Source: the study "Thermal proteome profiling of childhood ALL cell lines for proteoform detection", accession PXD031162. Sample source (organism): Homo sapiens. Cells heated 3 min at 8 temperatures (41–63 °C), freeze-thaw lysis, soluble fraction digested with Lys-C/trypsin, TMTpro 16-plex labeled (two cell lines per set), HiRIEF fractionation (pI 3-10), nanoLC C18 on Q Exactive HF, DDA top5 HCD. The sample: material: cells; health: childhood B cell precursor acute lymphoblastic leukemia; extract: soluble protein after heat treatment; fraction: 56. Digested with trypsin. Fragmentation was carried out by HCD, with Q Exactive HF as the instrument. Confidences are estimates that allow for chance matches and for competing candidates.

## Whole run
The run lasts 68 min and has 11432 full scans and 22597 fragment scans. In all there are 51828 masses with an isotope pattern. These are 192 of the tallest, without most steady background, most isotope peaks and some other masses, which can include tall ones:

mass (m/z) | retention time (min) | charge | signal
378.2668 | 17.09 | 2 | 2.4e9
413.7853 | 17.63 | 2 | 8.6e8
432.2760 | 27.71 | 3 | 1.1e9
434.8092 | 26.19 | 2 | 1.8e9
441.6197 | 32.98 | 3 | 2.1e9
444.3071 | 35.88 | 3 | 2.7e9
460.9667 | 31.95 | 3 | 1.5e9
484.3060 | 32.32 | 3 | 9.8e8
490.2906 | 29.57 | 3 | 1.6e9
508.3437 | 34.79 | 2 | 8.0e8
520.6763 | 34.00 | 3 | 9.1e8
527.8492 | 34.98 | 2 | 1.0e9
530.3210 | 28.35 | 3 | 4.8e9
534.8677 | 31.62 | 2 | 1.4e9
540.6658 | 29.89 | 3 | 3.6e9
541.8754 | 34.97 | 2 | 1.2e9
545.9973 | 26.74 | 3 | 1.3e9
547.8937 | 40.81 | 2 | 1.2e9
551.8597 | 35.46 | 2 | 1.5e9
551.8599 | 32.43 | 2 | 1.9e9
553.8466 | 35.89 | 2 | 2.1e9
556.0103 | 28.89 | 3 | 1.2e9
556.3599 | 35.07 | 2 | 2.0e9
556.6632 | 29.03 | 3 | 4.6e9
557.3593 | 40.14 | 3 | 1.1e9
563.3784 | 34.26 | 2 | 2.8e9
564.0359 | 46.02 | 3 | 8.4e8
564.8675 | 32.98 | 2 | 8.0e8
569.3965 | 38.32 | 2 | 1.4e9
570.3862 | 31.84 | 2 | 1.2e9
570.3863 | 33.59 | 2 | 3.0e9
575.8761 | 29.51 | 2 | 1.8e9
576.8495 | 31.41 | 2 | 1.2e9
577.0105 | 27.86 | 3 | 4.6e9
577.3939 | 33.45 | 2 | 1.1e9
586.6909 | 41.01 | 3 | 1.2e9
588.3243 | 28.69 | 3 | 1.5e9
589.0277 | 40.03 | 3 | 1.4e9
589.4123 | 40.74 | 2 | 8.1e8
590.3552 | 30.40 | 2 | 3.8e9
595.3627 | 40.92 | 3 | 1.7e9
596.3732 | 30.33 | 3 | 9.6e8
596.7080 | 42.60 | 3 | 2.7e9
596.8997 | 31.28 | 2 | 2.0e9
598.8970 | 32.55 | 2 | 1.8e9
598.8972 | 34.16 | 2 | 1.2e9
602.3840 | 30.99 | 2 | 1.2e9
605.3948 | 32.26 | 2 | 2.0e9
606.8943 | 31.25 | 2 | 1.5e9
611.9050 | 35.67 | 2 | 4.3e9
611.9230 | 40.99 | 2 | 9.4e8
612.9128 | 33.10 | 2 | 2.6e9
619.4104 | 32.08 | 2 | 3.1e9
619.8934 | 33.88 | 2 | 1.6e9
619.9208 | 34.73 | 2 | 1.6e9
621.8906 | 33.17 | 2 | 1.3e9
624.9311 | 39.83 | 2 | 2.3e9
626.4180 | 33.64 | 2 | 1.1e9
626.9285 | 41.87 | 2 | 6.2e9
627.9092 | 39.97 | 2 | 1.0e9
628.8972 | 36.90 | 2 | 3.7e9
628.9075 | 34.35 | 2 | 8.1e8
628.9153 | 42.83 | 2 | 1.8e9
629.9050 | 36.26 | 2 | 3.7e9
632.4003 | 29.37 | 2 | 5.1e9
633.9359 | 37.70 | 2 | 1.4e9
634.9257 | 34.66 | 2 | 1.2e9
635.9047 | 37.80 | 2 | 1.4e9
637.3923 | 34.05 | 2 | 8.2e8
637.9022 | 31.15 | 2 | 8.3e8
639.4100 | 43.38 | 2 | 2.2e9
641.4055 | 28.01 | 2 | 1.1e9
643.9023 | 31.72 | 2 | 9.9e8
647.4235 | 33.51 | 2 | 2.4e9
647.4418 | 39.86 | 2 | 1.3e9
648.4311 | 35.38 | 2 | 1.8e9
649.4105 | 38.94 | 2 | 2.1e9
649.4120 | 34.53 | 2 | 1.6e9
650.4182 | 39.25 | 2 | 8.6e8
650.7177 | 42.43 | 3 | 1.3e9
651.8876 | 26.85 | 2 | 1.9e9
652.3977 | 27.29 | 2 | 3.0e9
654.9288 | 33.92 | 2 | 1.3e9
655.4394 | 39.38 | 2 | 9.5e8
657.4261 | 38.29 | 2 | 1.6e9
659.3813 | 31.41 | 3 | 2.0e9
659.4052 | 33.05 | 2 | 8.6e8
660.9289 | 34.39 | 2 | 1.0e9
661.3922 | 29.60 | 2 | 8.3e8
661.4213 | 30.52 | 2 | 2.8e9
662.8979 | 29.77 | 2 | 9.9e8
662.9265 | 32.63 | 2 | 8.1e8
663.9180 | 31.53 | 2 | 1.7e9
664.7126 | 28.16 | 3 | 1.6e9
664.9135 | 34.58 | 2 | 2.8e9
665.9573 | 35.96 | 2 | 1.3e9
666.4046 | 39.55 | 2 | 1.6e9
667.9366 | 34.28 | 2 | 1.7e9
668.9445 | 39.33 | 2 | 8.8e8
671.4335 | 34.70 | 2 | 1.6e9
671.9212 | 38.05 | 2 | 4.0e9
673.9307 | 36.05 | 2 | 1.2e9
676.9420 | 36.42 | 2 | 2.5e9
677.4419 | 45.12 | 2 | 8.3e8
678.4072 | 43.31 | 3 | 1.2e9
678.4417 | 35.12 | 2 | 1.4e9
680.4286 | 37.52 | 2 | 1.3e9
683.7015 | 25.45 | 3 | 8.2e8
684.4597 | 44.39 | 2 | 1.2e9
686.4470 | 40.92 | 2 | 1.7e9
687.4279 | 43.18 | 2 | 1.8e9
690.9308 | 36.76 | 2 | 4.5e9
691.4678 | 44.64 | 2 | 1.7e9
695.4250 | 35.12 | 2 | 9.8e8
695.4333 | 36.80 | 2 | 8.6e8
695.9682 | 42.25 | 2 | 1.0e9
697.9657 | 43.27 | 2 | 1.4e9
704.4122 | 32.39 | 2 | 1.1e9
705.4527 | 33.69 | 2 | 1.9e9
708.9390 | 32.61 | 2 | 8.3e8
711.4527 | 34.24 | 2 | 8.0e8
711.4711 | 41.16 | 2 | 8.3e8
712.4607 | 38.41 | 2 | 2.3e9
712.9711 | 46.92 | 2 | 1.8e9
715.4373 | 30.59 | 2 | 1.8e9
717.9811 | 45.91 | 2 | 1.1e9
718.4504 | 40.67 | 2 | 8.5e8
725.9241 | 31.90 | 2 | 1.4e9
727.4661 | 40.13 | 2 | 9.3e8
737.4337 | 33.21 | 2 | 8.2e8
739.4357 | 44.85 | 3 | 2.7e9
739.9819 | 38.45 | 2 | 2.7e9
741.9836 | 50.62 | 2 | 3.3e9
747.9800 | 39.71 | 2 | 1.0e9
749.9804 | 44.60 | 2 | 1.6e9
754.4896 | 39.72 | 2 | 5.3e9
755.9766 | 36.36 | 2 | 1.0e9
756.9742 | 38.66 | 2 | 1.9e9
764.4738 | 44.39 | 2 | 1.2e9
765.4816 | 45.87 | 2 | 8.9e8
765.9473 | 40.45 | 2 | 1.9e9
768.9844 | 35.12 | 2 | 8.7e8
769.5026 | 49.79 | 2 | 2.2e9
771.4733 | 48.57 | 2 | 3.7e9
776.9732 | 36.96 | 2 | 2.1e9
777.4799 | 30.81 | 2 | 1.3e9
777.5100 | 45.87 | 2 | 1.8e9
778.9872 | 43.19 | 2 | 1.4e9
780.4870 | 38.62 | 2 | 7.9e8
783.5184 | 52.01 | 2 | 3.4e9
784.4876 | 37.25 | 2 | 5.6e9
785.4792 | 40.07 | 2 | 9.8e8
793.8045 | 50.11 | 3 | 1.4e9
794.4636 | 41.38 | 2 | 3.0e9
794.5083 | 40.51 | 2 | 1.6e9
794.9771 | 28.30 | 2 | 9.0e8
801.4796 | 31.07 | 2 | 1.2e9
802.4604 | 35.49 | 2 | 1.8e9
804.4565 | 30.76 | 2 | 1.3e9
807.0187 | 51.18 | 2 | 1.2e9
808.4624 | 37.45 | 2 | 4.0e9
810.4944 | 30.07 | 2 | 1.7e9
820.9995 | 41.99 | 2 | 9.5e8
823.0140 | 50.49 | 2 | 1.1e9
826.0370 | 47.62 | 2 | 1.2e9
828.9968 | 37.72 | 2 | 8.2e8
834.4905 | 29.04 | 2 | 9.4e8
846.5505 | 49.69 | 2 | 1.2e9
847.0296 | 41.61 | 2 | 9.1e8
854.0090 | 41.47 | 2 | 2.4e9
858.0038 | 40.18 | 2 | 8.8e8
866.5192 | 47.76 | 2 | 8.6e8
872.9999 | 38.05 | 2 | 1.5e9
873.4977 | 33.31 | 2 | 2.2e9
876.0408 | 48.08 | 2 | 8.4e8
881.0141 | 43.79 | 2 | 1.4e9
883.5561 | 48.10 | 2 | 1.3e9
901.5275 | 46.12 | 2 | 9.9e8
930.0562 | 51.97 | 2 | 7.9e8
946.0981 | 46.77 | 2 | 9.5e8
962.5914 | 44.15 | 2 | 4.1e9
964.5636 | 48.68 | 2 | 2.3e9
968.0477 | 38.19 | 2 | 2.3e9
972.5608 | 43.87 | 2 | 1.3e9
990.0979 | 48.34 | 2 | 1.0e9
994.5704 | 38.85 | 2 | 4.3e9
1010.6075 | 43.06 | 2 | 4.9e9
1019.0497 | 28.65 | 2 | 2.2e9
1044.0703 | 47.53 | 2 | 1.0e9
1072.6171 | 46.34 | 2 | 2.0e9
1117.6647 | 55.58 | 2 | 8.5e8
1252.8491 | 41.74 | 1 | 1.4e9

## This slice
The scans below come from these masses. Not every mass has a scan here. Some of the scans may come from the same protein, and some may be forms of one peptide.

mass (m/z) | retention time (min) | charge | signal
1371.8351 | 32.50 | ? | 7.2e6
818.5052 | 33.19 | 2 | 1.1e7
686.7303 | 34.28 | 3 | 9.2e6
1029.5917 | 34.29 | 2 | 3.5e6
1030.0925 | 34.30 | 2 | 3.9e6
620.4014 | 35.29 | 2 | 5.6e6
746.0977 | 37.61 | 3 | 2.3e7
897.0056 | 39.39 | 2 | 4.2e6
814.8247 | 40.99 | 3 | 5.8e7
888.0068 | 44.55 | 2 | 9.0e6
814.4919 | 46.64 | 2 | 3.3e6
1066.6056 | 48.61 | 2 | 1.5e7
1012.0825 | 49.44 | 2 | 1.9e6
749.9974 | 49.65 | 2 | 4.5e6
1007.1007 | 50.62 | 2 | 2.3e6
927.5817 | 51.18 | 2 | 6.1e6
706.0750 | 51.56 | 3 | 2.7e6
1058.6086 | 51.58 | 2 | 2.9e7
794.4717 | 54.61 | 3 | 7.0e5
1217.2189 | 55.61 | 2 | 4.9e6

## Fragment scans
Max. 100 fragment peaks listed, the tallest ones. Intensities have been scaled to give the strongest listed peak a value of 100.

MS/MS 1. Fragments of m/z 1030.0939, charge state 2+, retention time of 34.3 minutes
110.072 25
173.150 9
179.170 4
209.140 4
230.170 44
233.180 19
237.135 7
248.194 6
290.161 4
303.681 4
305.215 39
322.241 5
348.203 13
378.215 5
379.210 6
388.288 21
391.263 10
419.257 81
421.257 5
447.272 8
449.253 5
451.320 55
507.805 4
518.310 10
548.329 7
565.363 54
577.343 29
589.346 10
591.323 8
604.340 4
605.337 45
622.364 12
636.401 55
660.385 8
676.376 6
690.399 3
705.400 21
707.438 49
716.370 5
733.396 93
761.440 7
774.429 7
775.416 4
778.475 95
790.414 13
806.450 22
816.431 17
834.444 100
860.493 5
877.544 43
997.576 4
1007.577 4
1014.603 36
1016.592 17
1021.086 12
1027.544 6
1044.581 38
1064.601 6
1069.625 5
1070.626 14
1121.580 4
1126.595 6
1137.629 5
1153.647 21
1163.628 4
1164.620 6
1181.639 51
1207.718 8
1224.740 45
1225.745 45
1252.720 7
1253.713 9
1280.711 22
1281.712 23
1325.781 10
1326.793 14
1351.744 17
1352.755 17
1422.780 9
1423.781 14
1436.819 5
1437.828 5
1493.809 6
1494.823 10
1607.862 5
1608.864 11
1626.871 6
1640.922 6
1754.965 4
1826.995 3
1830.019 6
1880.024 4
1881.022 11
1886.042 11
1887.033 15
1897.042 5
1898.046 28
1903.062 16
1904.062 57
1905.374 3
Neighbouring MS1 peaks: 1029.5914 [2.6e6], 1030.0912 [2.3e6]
Fragment matches:
834.444: b4
778.475: y5
733.396: b3
419.257: b1
636.401: y3
451.320: y1
565.363: y2
1181.639: b7
707.438: y4
605.337: b2
1224.740: y9
1225.745: y9 iso1
877.544: y6
305.215: intact tag
1044.581: b6
1014.603: y7
577.343: a2
110.072: immonium H
1281.712: b8 iso1
1280.711: b8
806.450: a4
1153.647: a7
705.400: a3
1352.755: b9 iso1
1351.744: b9
816.431: b4-H2O
1016.592: a6
1326.793: y10 iso1
1423.781: b10 iso1
348.203: int PLH
1021.086: precursor-NH3^2+
1608.864: b12 iso1
589.346: int PLHVAA
1325.781: y10
1494.823: b11 iso1
391.263: a1
518.310: int PLHVA
1253.713: a8 iso1
1422.780: b10
591.323: b7^2+
1207.718: y9-NH3
447.272: int PLHV
1252.720: a8
237.135: int HV
1164.620: b7-NH3
379.210: int HVAA
676.376: b9^2+
1493.809: b11
449.253: int TPLH
1607.862: b12
716.370: b3-NH3
1437.828: y11-NH3 iso1
1436.819: y11-NH3
421.257: int LHVA
1163.628: b7-H2O
209.140: int HV-CO
997.576: y7-NH3
507.805: y7^2+
Sequence: (tmtpro)-NWQTPLHVAAANK(tmtpro) as its M+1 isotope
Match confidence: confident, 99%
Lower-ranked matches: none

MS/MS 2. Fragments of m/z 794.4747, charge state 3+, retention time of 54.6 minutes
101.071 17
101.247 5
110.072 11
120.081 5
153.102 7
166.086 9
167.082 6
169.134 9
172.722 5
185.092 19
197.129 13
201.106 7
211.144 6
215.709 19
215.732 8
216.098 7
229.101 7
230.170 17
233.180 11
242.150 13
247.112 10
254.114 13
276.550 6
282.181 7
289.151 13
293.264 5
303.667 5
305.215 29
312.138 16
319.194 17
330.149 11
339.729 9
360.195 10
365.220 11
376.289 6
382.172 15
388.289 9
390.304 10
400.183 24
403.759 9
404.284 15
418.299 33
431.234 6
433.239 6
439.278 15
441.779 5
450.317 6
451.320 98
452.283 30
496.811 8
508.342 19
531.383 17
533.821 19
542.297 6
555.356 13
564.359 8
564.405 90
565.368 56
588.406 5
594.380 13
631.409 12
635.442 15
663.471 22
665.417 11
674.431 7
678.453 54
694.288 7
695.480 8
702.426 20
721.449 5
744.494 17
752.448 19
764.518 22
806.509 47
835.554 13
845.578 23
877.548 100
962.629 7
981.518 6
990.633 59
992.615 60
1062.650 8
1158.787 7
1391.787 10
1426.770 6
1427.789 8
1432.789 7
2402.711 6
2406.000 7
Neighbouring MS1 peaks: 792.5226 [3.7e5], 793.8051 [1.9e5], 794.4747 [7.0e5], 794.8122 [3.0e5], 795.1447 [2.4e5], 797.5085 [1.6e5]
Fragment matches:
877.548: b5
451.320: y1
564.405: y2
992.615: y6
990.633: b6
565.368: b2
678.453: b3
806.509: b4
452.283: b1
305.215: intact tag
400.183: int PSSQ
663.471: y3
764.518: y4
185.092: int PS
101.071: immonium Q
312.138: int PMT-H2O
439.278: y5-H2O^2+
242.150: int LQ
330.149: int PMT
1391.787: y10
496.811: y6^2+
229.101: int PM
282.181: int AIP
201.106: int PM-CO
216.098: int SQ
211.144: int IP
167.082: int PS-H2O
542.297: int PMTVL
120.081: immonium F
Sequence: (tmtpro)-FILQAIPSSQPMTVLK(tmtpro)
Match confidence: confident, 99%
Lower-ranked matches: none

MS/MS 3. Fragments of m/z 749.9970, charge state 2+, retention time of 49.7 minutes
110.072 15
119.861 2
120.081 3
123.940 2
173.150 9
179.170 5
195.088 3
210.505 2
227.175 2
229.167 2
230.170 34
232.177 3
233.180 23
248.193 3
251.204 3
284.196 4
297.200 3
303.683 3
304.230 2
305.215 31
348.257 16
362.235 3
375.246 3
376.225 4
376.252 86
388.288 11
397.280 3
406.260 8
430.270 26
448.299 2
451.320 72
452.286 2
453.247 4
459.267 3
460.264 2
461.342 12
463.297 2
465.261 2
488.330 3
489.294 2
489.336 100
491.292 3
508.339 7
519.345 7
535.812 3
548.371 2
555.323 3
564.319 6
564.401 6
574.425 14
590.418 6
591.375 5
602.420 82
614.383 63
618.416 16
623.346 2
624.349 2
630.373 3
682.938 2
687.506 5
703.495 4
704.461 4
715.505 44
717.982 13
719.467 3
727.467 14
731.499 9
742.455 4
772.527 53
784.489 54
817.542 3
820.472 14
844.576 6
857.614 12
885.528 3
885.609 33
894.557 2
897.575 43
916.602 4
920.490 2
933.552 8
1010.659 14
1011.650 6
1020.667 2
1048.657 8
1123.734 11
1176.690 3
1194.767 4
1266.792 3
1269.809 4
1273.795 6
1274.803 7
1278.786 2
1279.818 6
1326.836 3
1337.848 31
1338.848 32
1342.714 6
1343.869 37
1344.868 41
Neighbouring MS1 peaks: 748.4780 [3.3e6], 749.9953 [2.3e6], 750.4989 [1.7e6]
Fragment matches:
489.336: b2
376.252: b1
602.420: b3
451.320: y1
614.383: y2
784.489: y4
772.527: b5
715.505: b4
897.575: y5
885.609: b6
305.215: intact tag
348.257: a1
1010.659: y6
574.425: a3
727.467: y3
461.342: a2
857.614: a6
1123.734: y7
687.506: a4
284.196: int ILG
397.280: int LILG
227.175: int LI
Sequence: (tmtpro)-ALILGIYK(tmtpro)
Match confidence: confident, 99%
Lower-ranked matches: none

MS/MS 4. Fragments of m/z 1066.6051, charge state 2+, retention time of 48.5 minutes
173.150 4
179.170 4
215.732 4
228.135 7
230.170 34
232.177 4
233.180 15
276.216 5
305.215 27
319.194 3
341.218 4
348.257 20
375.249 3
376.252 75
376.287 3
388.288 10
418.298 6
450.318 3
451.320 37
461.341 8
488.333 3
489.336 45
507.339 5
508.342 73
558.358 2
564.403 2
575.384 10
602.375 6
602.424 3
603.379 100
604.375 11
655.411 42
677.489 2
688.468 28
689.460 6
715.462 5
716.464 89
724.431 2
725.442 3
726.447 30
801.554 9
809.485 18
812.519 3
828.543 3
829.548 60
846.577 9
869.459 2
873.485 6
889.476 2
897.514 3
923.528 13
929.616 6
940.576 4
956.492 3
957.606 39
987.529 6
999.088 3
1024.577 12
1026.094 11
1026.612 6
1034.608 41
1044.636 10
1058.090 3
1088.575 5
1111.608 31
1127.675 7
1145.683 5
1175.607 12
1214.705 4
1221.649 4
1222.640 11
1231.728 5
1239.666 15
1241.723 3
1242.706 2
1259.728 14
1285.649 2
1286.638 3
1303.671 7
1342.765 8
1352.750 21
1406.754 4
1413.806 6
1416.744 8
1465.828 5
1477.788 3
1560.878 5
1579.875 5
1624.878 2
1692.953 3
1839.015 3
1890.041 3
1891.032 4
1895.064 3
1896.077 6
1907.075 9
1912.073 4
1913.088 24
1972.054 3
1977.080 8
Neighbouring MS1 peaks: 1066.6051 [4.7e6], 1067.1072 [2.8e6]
Fragment matches:
603.379: b3
716.464: b4
376.252: b1
508.342: y2
829.548: b5
489.336: b2
655.411: y3
1034.608: precursor-CH4SO^2+
957.606: b6
451.320: y1
1111.608: y8-CH4SO
726.447: y4
688.468: a4
305.215: intact tag
1352.750: y10-CH4SO
348.257: a1
809.485: y5-CH4SO
1239.666: y9-CH4SO
1259.728: b9
923.528: y6-CH4SO
1024.577: y7-CH4SO
1175.607: y8
575.384: a3
1044.636: b7
801.554: a5
1342.765: b10-CH4SO
461.341: a2
1416.744: y10
1303.671: y9
228.135: int LN
1127.675: b8-H2O
1413.806: b11-CH4SO
873.485: y5
987.529: y6
929.616: a6
1145.683: b8
1088.575: y7
1560.878: b12-CH4SO
1579.875: y12-CH4SO
1231.728: a9
1465.828: y11-CH4SO
940.576: b6-NH3
1406.754: b10
341.218: int LNI
1058.090: precursor-NH3^2+
1286.638: y9-NH3
812.519: b5-NH3
1692.953: y13-CH4SO
1477.788: b11
1241.723: b9-H2O
1624.878: b12
1242.706: b9-NH3
1285.649: y9-H2O
Sequence: (tmtpro)-ALNILQSTNM(ox)AFGK(tmtpro)
Match confidence: confident, 99%
Lower-ranked matches: none

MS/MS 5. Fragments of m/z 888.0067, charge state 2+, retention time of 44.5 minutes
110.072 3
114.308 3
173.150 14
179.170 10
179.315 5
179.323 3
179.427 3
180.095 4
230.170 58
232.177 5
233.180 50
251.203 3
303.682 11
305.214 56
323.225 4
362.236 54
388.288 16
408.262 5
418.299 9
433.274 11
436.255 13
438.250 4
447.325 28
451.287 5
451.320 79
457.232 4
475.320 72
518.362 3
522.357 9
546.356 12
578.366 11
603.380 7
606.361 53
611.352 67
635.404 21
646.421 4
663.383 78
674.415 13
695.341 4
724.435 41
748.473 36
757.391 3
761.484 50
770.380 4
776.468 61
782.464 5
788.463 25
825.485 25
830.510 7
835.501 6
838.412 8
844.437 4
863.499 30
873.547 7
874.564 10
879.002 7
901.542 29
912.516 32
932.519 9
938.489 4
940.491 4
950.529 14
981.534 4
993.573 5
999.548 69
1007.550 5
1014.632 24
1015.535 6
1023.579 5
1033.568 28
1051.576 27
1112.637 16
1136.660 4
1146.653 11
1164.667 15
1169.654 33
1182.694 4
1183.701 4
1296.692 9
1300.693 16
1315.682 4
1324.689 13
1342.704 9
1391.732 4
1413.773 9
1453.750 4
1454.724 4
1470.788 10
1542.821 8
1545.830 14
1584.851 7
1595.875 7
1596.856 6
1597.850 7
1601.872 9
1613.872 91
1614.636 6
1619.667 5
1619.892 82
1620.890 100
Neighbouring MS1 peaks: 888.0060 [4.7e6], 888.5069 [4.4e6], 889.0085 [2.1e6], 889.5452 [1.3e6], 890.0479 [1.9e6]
Fragment matches:
451.320: y1
663.383: b4
475.320: b2
999.548: y6
611.352: y2
776.468: b5
305.214: intact tag
362.236: b1
606.361: b3
724.435: y3
748.473: a5
1169.654: y8
912.516: y5
863.499: b6
1033.568: b8-H2O
447.325: a2
1051.576: b8
825.485: y4
1112.637: y7
1300.693: y9
1164.667: b9
950.529: b7
1324.689: b10
578.366: a3
1146.653: b9-H2O
932.519: b7-H2O
1413.773: y10
1296.692: a10
879.002: precursor-H2O^2+
835.501: a6
1023.579: a8
1136.660: a9
981.534: y6-H2O
Sequence: (tmtpro)-GLMGISSTLC(cam)K(tmtpro)
Match confidence: confident, 99%
Lower-ranked matches: none

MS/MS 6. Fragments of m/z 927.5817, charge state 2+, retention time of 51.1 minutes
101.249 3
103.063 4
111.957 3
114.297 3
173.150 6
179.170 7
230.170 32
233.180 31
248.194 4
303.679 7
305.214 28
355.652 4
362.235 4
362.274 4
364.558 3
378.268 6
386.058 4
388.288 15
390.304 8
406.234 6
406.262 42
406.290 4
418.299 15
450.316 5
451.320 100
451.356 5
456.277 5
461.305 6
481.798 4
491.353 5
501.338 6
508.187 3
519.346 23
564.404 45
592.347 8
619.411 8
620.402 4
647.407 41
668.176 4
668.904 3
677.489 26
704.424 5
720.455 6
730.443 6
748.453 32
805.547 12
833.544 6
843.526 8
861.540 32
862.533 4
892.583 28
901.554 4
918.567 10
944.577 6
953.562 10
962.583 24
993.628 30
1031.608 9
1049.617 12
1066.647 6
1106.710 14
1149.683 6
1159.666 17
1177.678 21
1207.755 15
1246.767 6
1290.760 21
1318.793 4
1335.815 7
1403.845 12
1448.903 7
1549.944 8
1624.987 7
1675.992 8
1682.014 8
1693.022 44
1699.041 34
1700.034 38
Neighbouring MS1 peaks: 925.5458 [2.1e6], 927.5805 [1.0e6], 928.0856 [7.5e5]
Fragment matches:
451.320: y1
564.404: y2
406.262: b1
647.407: b3
861.540: b5
748.453: b4
993.628: y6
305.214: intact tag
892.583: y5
677.489: y3
962.583: b6
519.346: b2
1177.678: b8
1290.760: b9
1159.666: b8-H2O
1207.755: y8
1106.710: y7
1403.845: b10
1049.617: b7
805.547: y4
1031.608: b7-H2O
619.411: a3
843.526: b5-H2O
1448.903: y10
1335.815: y9
1149.683: a8
944.577: b6-H2O
720.455: a4
501.338: b2-H2O
730.443: b4-H2O
833.544: a5
378.268: a1
491.353: a2
1318.793: y9-NH3
Sequence: (tmtpro)-TLQTLTSQLLK(tmtpro)
Match confidence: confident, 99%
Lower-ranked matches: none

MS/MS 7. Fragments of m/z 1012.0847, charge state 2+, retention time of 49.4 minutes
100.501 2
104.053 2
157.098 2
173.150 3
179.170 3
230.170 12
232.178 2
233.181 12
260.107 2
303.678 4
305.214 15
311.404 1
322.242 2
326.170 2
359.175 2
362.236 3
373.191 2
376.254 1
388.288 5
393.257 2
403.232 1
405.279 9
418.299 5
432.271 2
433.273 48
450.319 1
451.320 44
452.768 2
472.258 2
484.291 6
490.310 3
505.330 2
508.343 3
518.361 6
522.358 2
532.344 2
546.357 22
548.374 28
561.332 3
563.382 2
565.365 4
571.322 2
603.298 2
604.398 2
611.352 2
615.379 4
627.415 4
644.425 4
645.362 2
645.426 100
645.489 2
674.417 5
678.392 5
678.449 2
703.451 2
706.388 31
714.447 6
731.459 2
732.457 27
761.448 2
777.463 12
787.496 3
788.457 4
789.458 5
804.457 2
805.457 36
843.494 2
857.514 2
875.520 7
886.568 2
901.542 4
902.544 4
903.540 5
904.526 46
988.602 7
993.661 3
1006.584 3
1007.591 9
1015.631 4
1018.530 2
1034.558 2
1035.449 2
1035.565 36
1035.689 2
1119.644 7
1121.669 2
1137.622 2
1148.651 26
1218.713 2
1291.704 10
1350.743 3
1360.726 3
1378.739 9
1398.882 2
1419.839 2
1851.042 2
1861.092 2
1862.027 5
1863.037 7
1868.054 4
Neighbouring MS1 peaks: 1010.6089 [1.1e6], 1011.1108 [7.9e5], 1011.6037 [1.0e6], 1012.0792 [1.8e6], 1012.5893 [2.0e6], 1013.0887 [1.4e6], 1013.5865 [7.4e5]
Fragment matches:
645.426: y3
433.273: b1
904.526: b5
451.320: y1
1035.565: b6
805.457: b4
706.388: b3
548.374: y2
732.457: y4
1148.651: b7
546.357: b2
305.214: intact tag
777.463: a4
1291.704: b8
1378.739: b9
405.279: a1
875.520: y5
988.602: y6
1119.644: y7
518.361: a2
714.447: y4-H2O
678.392: a3
627.415: y3-H2O
1360.726: b9-H2O
1350.743: a9
359.175: int C(cam)VV
1218.713: y8
260.107: int C(cam)V
472.258: int IC(cam)VV
857.514: y5-H2O
1018.530: b6-NH3
373.191: int IC(cam)V
104.053: immonium M
Sequence: (tmtpro)-QIC(cam)VVMLE(me)SPPK(tmtpro)
Match confidence: probable, 90%
Lower-ranked matches: none

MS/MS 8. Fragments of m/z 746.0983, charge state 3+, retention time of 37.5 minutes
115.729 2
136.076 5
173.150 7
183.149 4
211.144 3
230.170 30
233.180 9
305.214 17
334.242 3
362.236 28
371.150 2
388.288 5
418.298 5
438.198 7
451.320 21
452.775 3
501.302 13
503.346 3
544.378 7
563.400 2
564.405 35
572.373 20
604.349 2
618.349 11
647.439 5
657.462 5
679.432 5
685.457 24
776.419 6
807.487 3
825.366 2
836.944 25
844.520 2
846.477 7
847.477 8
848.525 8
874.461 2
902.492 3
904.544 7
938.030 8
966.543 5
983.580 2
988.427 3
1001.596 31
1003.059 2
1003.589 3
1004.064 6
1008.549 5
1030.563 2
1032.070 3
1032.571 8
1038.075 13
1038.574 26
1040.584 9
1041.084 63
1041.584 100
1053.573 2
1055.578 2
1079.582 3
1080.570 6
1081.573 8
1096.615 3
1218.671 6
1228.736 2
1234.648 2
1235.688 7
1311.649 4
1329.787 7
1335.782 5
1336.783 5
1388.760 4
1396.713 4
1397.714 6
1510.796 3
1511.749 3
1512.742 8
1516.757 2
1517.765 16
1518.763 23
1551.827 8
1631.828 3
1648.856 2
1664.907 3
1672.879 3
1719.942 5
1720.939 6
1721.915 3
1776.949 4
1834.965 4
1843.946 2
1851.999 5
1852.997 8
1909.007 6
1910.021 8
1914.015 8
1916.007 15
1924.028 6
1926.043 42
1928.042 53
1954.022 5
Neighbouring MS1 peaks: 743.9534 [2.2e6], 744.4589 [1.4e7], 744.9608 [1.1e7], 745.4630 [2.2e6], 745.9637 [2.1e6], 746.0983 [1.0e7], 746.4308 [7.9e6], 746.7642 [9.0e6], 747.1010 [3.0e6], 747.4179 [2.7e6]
Fragment matches:
564.405: y2
1001.596: y6
362.236: b1
836.944: b12^2+
685.457: b4
451.320: y1
572.373: b3
305.214: intact tag
501.302: y6^2+
618.349: b8^2+
938.030: y13^2+
848.525: b5
1551.827: y10
544.378: a3
438.198: int PPQD
904.544: y5
1235.688: b8
1218.671: b8-NH3
776.419: y10^2+
679.432: y3
136.076: immonium Y
1008.549: b6
657.462: a4
1388.760: y9
452.775: y5^2+
1664.907: y11
1672.879: b12
1079.582: b7
334.242: a1
807.487: y4
1228.736: y8
983.580: y6-H2O
Sequence: (tmtpro)-GPLLYC(cam)ARPPQDLK(tmtpro)
Match confidence: confident, 99%
Lower-ranked matches: none

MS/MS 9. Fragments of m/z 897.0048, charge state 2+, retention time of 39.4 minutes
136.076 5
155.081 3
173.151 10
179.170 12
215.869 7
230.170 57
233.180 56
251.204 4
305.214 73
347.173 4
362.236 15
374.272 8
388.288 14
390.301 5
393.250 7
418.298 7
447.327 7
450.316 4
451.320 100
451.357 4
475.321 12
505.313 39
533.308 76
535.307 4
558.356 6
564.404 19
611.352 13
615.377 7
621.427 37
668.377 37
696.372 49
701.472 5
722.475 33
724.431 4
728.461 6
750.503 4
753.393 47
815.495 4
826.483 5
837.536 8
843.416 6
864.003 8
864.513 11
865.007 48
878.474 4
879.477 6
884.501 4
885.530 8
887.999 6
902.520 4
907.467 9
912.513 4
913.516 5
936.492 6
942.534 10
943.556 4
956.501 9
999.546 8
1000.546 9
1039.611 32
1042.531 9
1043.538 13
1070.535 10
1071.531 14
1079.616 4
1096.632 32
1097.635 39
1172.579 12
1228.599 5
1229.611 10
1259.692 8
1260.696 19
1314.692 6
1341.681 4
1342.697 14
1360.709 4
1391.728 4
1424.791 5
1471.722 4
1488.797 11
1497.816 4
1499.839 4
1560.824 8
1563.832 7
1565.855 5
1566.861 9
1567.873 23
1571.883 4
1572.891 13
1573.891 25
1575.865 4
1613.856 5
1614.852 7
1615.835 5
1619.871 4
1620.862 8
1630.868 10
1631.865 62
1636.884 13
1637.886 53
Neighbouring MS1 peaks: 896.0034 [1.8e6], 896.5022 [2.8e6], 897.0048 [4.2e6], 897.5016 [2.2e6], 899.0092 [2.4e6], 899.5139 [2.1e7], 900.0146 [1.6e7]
Fragment matches:
451.320: y1
533.308: b2
305.214: intact tag
696.372: b3
753.393: b4
505.313: a2
1097.635: y8 iso1
668.377: a3
621.427: y3
722.475: y4
1039.611: y7
1096.632: y8
1260.696: y9 iso1
564.404: y2
1071.531: b7 iso1
1043.538: a7 iso1
1229.611: b9 iso1
1070.535: b7
907.467: b6
1042.531: a7
1259.692: y9
374.272: a1
885.530: y5
879.477: a6
136.076: immonium Y
1228.599: b9
1341.681: b10
1079.616: y8-NH3
Sequence: (tmtpro)-PMYGPGYTGLK(tmtpro) as its M+1 isotope
Match confidence: probable, 90%
Lower-ranked matches: none

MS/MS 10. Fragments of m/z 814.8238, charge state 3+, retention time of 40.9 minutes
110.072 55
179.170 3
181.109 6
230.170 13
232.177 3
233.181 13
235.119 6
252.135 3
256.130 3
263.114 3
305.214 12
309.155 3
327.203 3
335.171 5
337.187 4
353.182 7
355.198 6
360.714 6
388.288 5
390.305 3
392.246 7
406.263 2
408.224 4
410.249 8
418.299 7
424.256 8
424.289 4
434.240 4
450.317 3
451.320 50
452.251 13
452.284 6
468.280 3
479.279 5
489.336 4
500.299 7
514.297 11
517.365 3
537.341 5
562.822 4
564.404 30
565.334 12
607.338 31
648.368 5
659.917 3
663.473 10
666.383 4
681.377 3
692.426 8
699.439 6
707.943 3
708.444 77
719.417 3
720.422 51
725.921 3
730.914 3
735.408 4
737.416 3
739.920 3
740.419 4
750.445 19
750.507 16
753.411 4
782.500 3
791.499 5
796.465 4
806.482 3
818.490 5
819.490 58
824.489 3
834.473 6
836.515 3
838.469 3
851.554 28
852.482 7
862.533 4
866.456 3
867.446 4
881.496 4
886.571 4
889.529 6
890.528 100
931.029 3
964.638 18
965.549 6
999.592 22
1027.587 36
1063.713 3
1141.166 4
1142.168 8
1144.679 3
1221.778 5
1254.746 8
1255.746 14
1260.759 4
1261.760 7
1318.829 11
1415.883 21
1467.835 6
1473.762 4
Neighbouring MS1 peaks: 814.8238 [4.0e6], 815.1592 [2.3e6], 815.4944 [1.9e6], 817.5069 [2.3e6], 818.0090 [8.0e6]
Fragment matches:
890.528: b6
708.444: y11^2+
819.490: b5
110.072: immonium H
720.422: b4
451.320: y1
1027.587: b7
607.338: b3
564.404: y2
851.554: y5
999.592: a7
1415.883: y11
964.638: y6
750.507: y4
452.251: int PPGTV
305.214: intact tag
565.334: int PPGTVI
1318.829: y10
514.297: b7^2+
663.473: y3
692.426: a4
392.246: b1
353.182: int PPGT
235.119: int HP
699.439: y11-H2O^2+
355.198: int PGTV
791.499: a5
1221.778: y9
479.279: b2
862.533: a6
796.465: b13^2+
740.419: b12^2+ iso1
562.822: b8^2+
881.496: b15-H2O^2+
739.920: b12^2+
1063.713: y7
659.917: y10^2+
838.469: b14-NH3^2+
468.280: int PGTVI
681.377: b11-H2O^2+
256.130: int PGT
252.135: int PPG
730.914: b12-H2O^2+
931.029: b16-H2O^2+
Sequence: (tmtpro)-SSQLVAHPPGTVITSVIK(tmtpro)
Match confidence: confident, 99%
Lower-ranked matches: none

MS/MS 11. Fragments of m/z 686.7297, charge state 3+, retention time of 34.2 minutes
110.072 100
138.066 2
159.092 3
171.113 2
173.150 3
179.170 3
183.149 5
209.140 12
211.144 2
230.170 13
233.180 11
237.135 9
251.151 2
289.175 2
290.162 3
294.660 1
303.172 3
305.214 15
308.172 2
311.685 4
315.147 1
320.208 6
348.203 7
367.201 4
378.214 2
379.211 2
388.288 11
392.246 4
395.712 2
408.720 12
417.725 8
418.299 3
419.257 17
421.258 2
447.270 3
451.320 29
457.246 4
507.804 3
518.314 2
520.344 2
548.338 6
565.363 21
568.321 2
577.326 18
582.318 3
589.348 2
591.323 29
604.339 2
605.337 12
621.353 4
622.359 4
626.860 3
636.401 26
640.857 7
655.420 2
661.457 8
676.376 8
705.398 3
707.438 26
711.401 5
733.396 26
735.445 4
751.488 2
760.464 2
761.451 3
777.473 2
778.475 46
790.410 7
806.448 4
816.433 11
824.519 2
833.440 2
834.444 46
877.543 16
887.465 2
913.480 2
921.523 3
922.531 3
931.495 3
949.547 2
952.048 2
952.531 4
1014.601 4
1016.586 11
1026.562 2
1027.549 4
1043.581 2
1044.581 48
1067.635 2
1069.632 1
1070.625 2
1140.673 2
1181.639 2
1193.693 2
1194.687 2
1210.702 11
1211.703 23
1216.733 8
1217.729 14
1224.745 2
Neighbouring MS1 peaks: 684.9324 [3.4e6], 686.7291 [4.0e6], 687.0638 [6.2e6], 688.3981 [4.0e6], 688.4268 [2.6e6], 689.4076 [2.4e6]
Fragment matches:
110.072: immonium H
1044.581: b6
834.444: b4
778.475: y5
451.320: y1
591.323: b7^2+
707.438: y4
733.396: b3
636.401: y3
565.363: y2
419.257: b1
877.543: y6
305.214: intact tag
605.337: b2
209.140: int HV-CO
816.433: b4-H2O
1016.586: a6
237.135: int HV
676.376: b9^2+
640.857: b8^2+
348.203: int PLH
548.338: y2-NH3
183.149: int PL-CO
1014.601: y7
806.448: a4
1027.549: b6-NH3
582.318: b7-H2O^2+
159.092: immonium W
761.451: y5-NH3
507.804: y7^2+
447.270: int PLHV
705.398: a3
931.495: b5
1224.745: y9
211.144: int PL
1181.639: b7
308.172: int HVA
171.113: int VA
913.480: b5-H2O
421.258: int LHVA
379.211: int HVAA
1026.562: b6-H2O
251.151: int LH
589.348: int PLHVAA
315.147: int WQ
Sequence: (tmtpro)-NWQTPLHVAAANK(tmtpro)
Match confidence: confident, 99%
Lower-ranked matches: none

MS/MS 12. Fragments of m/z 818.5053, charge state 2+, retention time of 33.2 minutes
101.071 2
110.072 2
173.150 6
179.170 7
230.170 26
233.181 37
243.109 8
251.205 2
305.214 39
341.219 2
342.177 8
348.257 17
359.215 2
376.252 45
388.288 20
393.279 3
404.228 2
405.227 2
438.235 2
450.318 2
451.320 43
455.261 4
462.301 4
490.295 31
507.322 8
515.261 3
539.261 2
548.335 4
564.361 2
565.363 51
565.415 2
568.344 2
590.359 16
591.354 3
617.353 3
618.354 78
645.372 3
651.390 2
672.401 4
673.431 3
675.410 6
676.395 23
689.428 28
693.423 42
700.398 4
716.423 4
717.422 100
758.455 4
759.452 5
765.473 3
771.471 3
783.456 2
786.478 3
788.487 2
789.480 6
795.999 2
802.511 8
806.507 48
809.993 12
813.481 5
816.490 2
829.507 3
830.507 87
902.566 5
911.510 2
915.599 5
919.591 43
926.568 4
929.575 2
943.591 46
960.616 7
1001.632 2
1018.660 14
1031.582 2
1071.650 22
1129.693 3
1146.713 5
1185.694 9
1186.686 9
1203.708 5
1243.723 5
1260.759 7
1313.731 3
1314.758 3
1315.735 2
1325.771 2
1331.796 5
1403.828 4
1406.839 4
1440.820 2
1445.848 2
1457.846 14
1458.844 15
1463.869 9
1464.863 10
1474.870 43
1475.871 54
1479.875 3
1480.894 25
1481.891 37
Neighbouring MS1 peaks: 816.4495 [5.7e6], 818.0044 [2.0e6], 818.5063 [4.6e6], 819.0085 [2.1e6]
Fragment matches:
717.422: b4
830.507: b5
618.354: b3
565.363: y2
806.507: y4
943.591: b6
376.252: b1
451.320: y1
919.591: y5
693.423: y3
305.214: intact tag
490.295: b2
689.428: a4
676.395: y3-NH3
1071.650: b7
348.257: a1
590.359: a3
1018.660: y6
809.993: precursor-NH3^2+
1185.694: b8
243.109: int NQ
342.177: int NQV
802.511: a5
1260.759: y8
675.410: y3-H2O
789.480: y4-NH3
902.566: y5-NH3
813.481: b5-NH3
915.599: a6
1146.713: y7
455.261: int NQVL
548.335: y2-NH3
700.398: b4-NH3
926.568: b6-NH3
462.301: a2
1129.693: y7-NH3
101.071: immonium Q
341.219: int QVL
1001.632: y6-NH3
Sequence: (tmtpro)-ANQVLLQNK(tmtpro)
Match confidence: confident, 99%
Lower-ranked matches: none

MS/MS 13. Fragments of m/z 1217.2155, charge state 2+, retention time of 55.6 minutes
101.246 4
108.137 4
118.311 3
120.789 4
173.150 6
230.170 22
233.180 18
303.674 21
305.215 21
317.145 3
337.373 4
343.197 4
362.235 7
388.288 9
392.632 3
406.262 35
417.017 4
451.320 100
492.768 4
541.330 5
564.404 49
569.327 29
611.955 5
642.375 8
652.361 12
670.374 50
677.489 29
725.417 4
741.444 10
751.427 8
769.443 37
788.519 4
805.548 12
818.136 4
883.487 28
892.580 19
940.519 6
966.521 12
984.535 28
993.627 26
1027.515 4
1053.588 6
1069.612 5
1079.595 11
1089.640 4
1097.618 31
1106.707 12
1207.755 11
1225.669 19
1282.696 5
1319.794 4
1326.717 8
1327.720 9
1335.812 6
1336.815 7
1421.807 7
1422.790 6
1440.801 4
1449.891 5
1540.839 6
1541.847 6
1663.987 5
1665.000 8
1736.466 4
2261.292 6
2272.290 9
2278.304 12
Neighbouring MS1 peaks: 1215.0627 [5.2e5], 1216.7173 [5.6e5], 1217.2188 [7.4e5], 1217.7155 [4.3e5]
Fragment matches:
451.320: y1
670.374: b3
564.404: y2
769.443: b4
406.262: b1
1097.618: b7
569.327: b2
677.489: y3
883.487: b5
984.535: b6
993.627: y6
305.215: intact tag
892.580: y5
1225.669: b8
1106.707: y7
652.361: b3-H2O
966.521: b6-H2O
805.548: y4
1079.595: b7-H2O
1207.755: y8
741.444: a4
1327.720: b9 iso1
751.427: b4-H2O
1665.000: y12 iso1
642.375: a3
1326.717: b9
1421.807: b10-H2O
1336.815: y9 iso1
1422.790: b10-NH3
1335.812: y9
541.330: a2
1663.987: y12
343.197: int TLQ
788.519: y4-NH3
317.145: int TSQ
Sequence: (tmtpro)-TYTVNTLQTLTSQLLK(tmtpro) as its M+1 isotope
Match confidence: confident, 98%
Lower-ranked matches: none

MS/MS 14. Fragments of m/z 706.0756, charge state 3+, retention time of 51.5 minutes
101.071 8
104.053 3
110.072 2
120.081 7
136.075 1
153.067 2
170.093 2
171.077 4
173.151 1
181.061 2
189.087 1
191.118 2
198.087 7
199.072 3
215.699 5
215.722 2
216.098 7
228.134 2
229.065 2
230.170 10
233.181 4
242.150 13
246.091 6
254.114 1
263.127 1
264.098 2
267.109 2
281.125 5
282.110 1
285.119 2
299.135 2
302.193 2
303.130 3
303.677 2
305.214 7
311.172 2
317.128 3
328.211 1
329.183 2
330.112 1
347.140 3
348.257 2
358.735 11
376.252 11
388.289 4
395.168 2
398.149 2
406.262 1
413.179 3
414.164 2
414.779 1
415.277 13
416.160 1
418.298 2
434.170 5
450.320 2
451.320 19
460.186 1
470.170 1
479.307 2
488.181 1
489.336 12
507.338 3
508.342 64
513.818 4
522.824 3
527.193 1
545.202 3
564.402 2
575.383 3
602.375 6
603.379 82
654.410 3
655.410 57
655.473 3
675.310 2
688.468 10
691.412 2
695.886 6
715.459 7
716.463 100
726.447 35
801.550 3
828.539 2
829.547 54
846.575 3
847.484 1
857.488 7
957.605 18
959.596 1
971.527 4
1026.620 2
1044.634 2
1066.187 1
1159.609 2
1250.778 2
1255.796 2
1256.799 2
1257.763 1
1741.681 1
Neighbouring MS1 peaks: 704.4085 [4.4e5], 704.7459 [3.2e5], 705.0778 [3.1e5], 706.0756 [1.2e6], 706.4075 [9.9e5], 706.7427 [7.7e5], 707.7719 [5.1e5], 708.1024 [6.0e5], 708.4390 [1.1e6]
Against scan 4, this peptide measures about 15.99 Da lighter. The peaks in common include that scan's b4, b5, b6, b7, y1, y2, y3 and y4. Shifted by that mass: that scan's y5 to 857.488, y6 to 971.527, y8 to 1159.609.
Fragment matches:
716.463: b4
603.379: b3
508.342: y2
655.410: y3
829.547: b5
726.447: y4
451.320: y1
957.605: b6
242.150: int LQ
489.336: b2
376.252: b1
688.468: a4
101.071: immonium Q
216.098: int QS
857.488: y5
198.087: int QS-H2O
305.214: intact tag
120.081: immonium F
246.091: int NM
434.170: int STNM
971.527: y6
171.077: int ST-H2O
801.550: a5
303.130: int STN
347.140: int TNM
317.128: int NMA
575.383: a3
104.053: immonium M
348.257: a1
1026.620: b7-H2O
1159.609: y8
285.119: int STN-H2O
329.183: int LQS
311.172: int LQS-H2O
1044.634: b7
228.134: int LN
189.087: int ST
328.211: y3^2+
Sequence: (tmtpro)-ALNILQSTNMAFGK(tmtpro)
Match confidence: confident, 99%
Lower-ranked matches: none

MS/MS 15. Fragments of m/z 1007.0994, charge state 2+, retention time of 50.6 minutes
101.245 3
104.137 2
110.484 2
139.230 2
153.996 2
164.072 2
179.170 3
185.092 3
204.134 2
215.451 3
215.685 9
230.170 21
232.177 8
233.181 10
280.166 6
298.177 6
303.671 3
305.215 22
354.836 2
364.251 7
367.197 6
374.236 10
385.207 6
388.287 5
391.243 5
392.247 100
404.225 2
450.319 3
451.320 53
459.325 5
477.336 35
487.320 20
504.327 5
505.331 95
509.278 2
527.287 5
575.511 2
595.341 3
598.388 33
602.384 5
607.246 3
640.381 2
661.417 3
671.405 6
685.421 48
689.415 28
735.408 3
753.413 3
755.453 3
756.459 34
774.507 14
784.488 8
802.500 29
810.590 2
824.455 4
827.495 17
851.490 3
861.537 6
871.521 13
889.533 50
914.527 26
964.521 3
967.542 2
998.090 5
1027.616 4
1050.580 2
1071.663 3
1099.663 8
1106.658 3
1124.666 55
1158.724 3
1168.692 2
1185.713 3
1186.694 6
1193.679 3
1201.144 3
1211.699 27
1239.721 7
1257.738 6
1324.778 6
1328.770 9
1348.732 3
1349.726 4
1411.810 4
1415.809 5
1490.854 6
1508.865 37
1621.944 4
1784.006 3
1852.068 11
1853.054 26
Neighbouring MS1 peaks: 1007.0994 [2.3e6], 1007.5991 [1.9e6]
Fragment matches:
392.247: b1
505.331: b2
1124.666: y8
451.320: y1
889.533: b6
685.421: y3
1508.865: y12
477.336: a2
756.459: y4
598.388: y2
802.500: b5
689.415: b4
1211.699: y9
914.527: y6
305.215: intact tag
487.320: b2-H2O
827.495: y5
774.507: a5
871.521: b6-H2O
1328.770: b11
784.488: b5-H2O
1099.663: b8
1239.721: b10-H2O
364.251: a1
298.177: int LPS
1257.738: b10
280.166: int LPS-H2O
1186.694: b9
1490.854: y12-H2O
671.405: b4-H2O
1324.778: y10
385.207: int PSLS
861.537: a6
1415.809: b12
602.384: b3
998.090: precursor-H2O^2+
1621.944: y13
1411.810: y11
1027.616: y7
661.417: a4
1106.658: y8-H2O
185.092: int PS
595.341: int PSLSPL
1193.679: y9-H2O
1168.692: b9-H2O
Sequence: (tmtpro)-SLPSLSPLSAASFK(tmtpro)
Match confidence: confident, 99%
Lower-ranked matches: none

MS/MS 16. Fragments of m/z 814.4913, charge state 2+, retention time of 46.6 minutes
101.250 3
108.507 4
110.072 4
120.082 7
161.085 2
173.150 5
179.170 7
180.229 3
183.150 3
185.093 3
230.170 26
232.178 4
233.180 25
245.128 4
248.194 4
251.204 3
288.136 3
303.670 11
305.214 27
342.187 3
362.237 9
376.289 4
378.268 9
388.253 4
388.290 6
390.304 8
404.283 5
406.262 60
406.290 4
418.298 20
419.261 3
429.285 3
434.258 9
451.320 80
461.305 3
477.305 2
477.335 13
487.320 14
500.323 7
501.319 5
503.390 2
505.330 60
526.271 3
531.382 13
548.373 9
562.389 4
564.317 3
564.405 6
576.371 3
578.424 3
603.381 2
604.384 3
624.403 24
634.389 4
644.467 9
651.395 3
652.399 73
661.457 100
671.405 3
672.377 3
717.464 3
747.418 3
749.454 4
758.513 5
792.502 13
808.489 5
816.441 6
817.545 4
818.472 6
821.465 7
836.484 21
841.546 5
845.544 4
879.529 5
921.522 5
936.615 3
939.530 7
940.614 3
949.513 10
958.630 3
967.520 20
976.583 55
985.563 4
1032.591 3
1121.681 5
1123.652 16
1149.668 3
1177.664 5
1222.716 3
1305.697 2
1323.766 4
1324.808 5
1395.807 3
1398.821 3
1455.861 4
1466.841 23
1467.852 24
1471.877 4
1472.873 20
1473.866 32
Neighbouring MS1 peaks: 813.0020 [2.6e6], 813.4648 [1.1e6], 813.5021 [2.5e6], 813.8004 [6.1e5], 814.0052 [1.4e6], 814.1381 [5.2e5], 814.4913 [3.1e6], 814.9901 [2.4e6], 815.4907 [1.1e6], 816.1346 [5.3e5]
Fragment matches:
661.457: y3
451.320: y1
652.399: b3
505.330: b2
406.262: b1
976.583: y6
305.214: intact tag
624.403: a3
836.484: b5
967.520: b6
1123.652: y7
487.320: b2-H2O
792.502: y4
477.335: a2
949.513: b6-H2O
378.268: a1
939.530: a6
120.082: immonium F
818.472: b5-H2O
564.405: y2
808.489: a5
879.529: y5
1177.664: b8
749.454: b4
245.128: int FP
634.389: b3-H2O
1222.716: y8
526.271: int PSMPI
1149.668: a8
185.093: int PS
342.187: int MPI
Sequence: (tmtpro)-TVFPSMPIK(tmtpro)
Match confidence: confident, 99%
Lower-ranked matches: none

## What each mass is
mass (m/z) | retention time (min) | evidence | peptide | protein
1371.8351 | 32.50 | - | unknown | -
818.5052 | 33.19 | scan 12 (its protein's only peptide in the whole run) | (tmtpro)-ANQVLLQNK(tmtpro) | BRAP (rests on one peptide)
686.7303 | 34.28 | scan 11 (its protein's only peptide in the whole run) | (tmtpro)-NWQTPLHVAAANK(tmtpro) | ANKRD44 (rests on one peptide)
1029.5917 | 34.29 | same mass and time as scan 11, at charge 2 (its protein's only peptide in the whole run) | (tmtpro)-NWQTPLHVAAANK(tmtpro) | ANKRD44 (rests on one peptide)
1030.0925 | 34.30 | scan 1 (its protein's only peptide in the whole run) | (tmtpro)-NWQTPLHVAAANK(tmtpro) as its M+1 isotope | ANKRD44 (rests on one peptide)
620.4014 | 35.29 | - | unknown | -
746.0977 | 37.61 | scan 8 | (tmtpro)-GPLLYC(cam)ARPPQDLK(tmtpro) | LRRC47
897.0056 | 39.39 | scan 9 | (tmtpro)-PMYGPGYTGLK(tmtpro) as its M+1 isotope | -
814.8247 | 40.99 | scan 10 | (tmtpro)-SSQLVAHPPGTVITSVIK(tmtpro) | ELF1
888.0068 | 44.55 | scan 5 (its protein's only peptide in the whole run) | (tmtpro)-GLMGISSTLC(cam)K(tmtpro) | NFKBIE (rests on one peptide)
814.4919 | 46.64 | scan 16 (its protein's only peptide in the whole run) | (tmtpro)-TVFPSMPIK(tmtpro) | ICE2 (rests on one peptide)
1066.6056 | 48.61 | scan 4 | (tmtpro)-ALNILQSTNM(ox)AFGK(tmtpro) | RFC5
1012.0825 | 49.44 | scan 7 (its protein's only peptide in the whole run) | (tmtpro)-QIC(cam)VVMLE(me)SPPK(tmtpro) | PCBP2 (or a close relative) (rests on one peptide)
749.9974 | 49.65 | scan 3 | (tmtpro)-ALILGIYK(tmtpro) | RASGRP2
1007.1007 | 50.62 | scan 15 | (tmtpro)-SLPSLSPLSAASFK(tmtpro) | RTN4
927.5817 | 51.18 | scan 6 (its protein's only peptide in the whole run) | (tmtpro)-TLQTLTSQLLK(tmtpro) | COG3 (rests on one peptide)
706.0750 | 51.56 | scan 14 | (tmtpro)-ALNILQSTNMAFGK(tmtpro) | RFC5
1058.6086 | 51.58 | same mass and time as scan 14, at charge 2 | (tmtpro)-ALNILQSTNMAFGK(tmtpro) | RFC5
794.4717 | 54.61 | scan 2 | (tmtpro)-FILQAIPSSQPMTVLK(tmtpro) | ELF1
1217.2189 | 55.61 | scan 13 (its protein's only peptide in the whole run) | (tmtpro)-TYTVNTLQTLTSQLLK(tmtpro) as its M+1 isotope | COG3 (rests on one peptide)

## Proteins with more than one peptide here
- Scans 2 and 10: 2 peptides of ETS-related transcription factor Elf-1 (ELF1, P32519). These scans cover residues 466-481 and 541-558 of its 619 residues.
- Scans 6 and 13: 2 peptides of Conserved oligomeric Golgi complex subunit 3 (COG3, Q96JB2). These scans cover residues 265-280 of its 828 residues.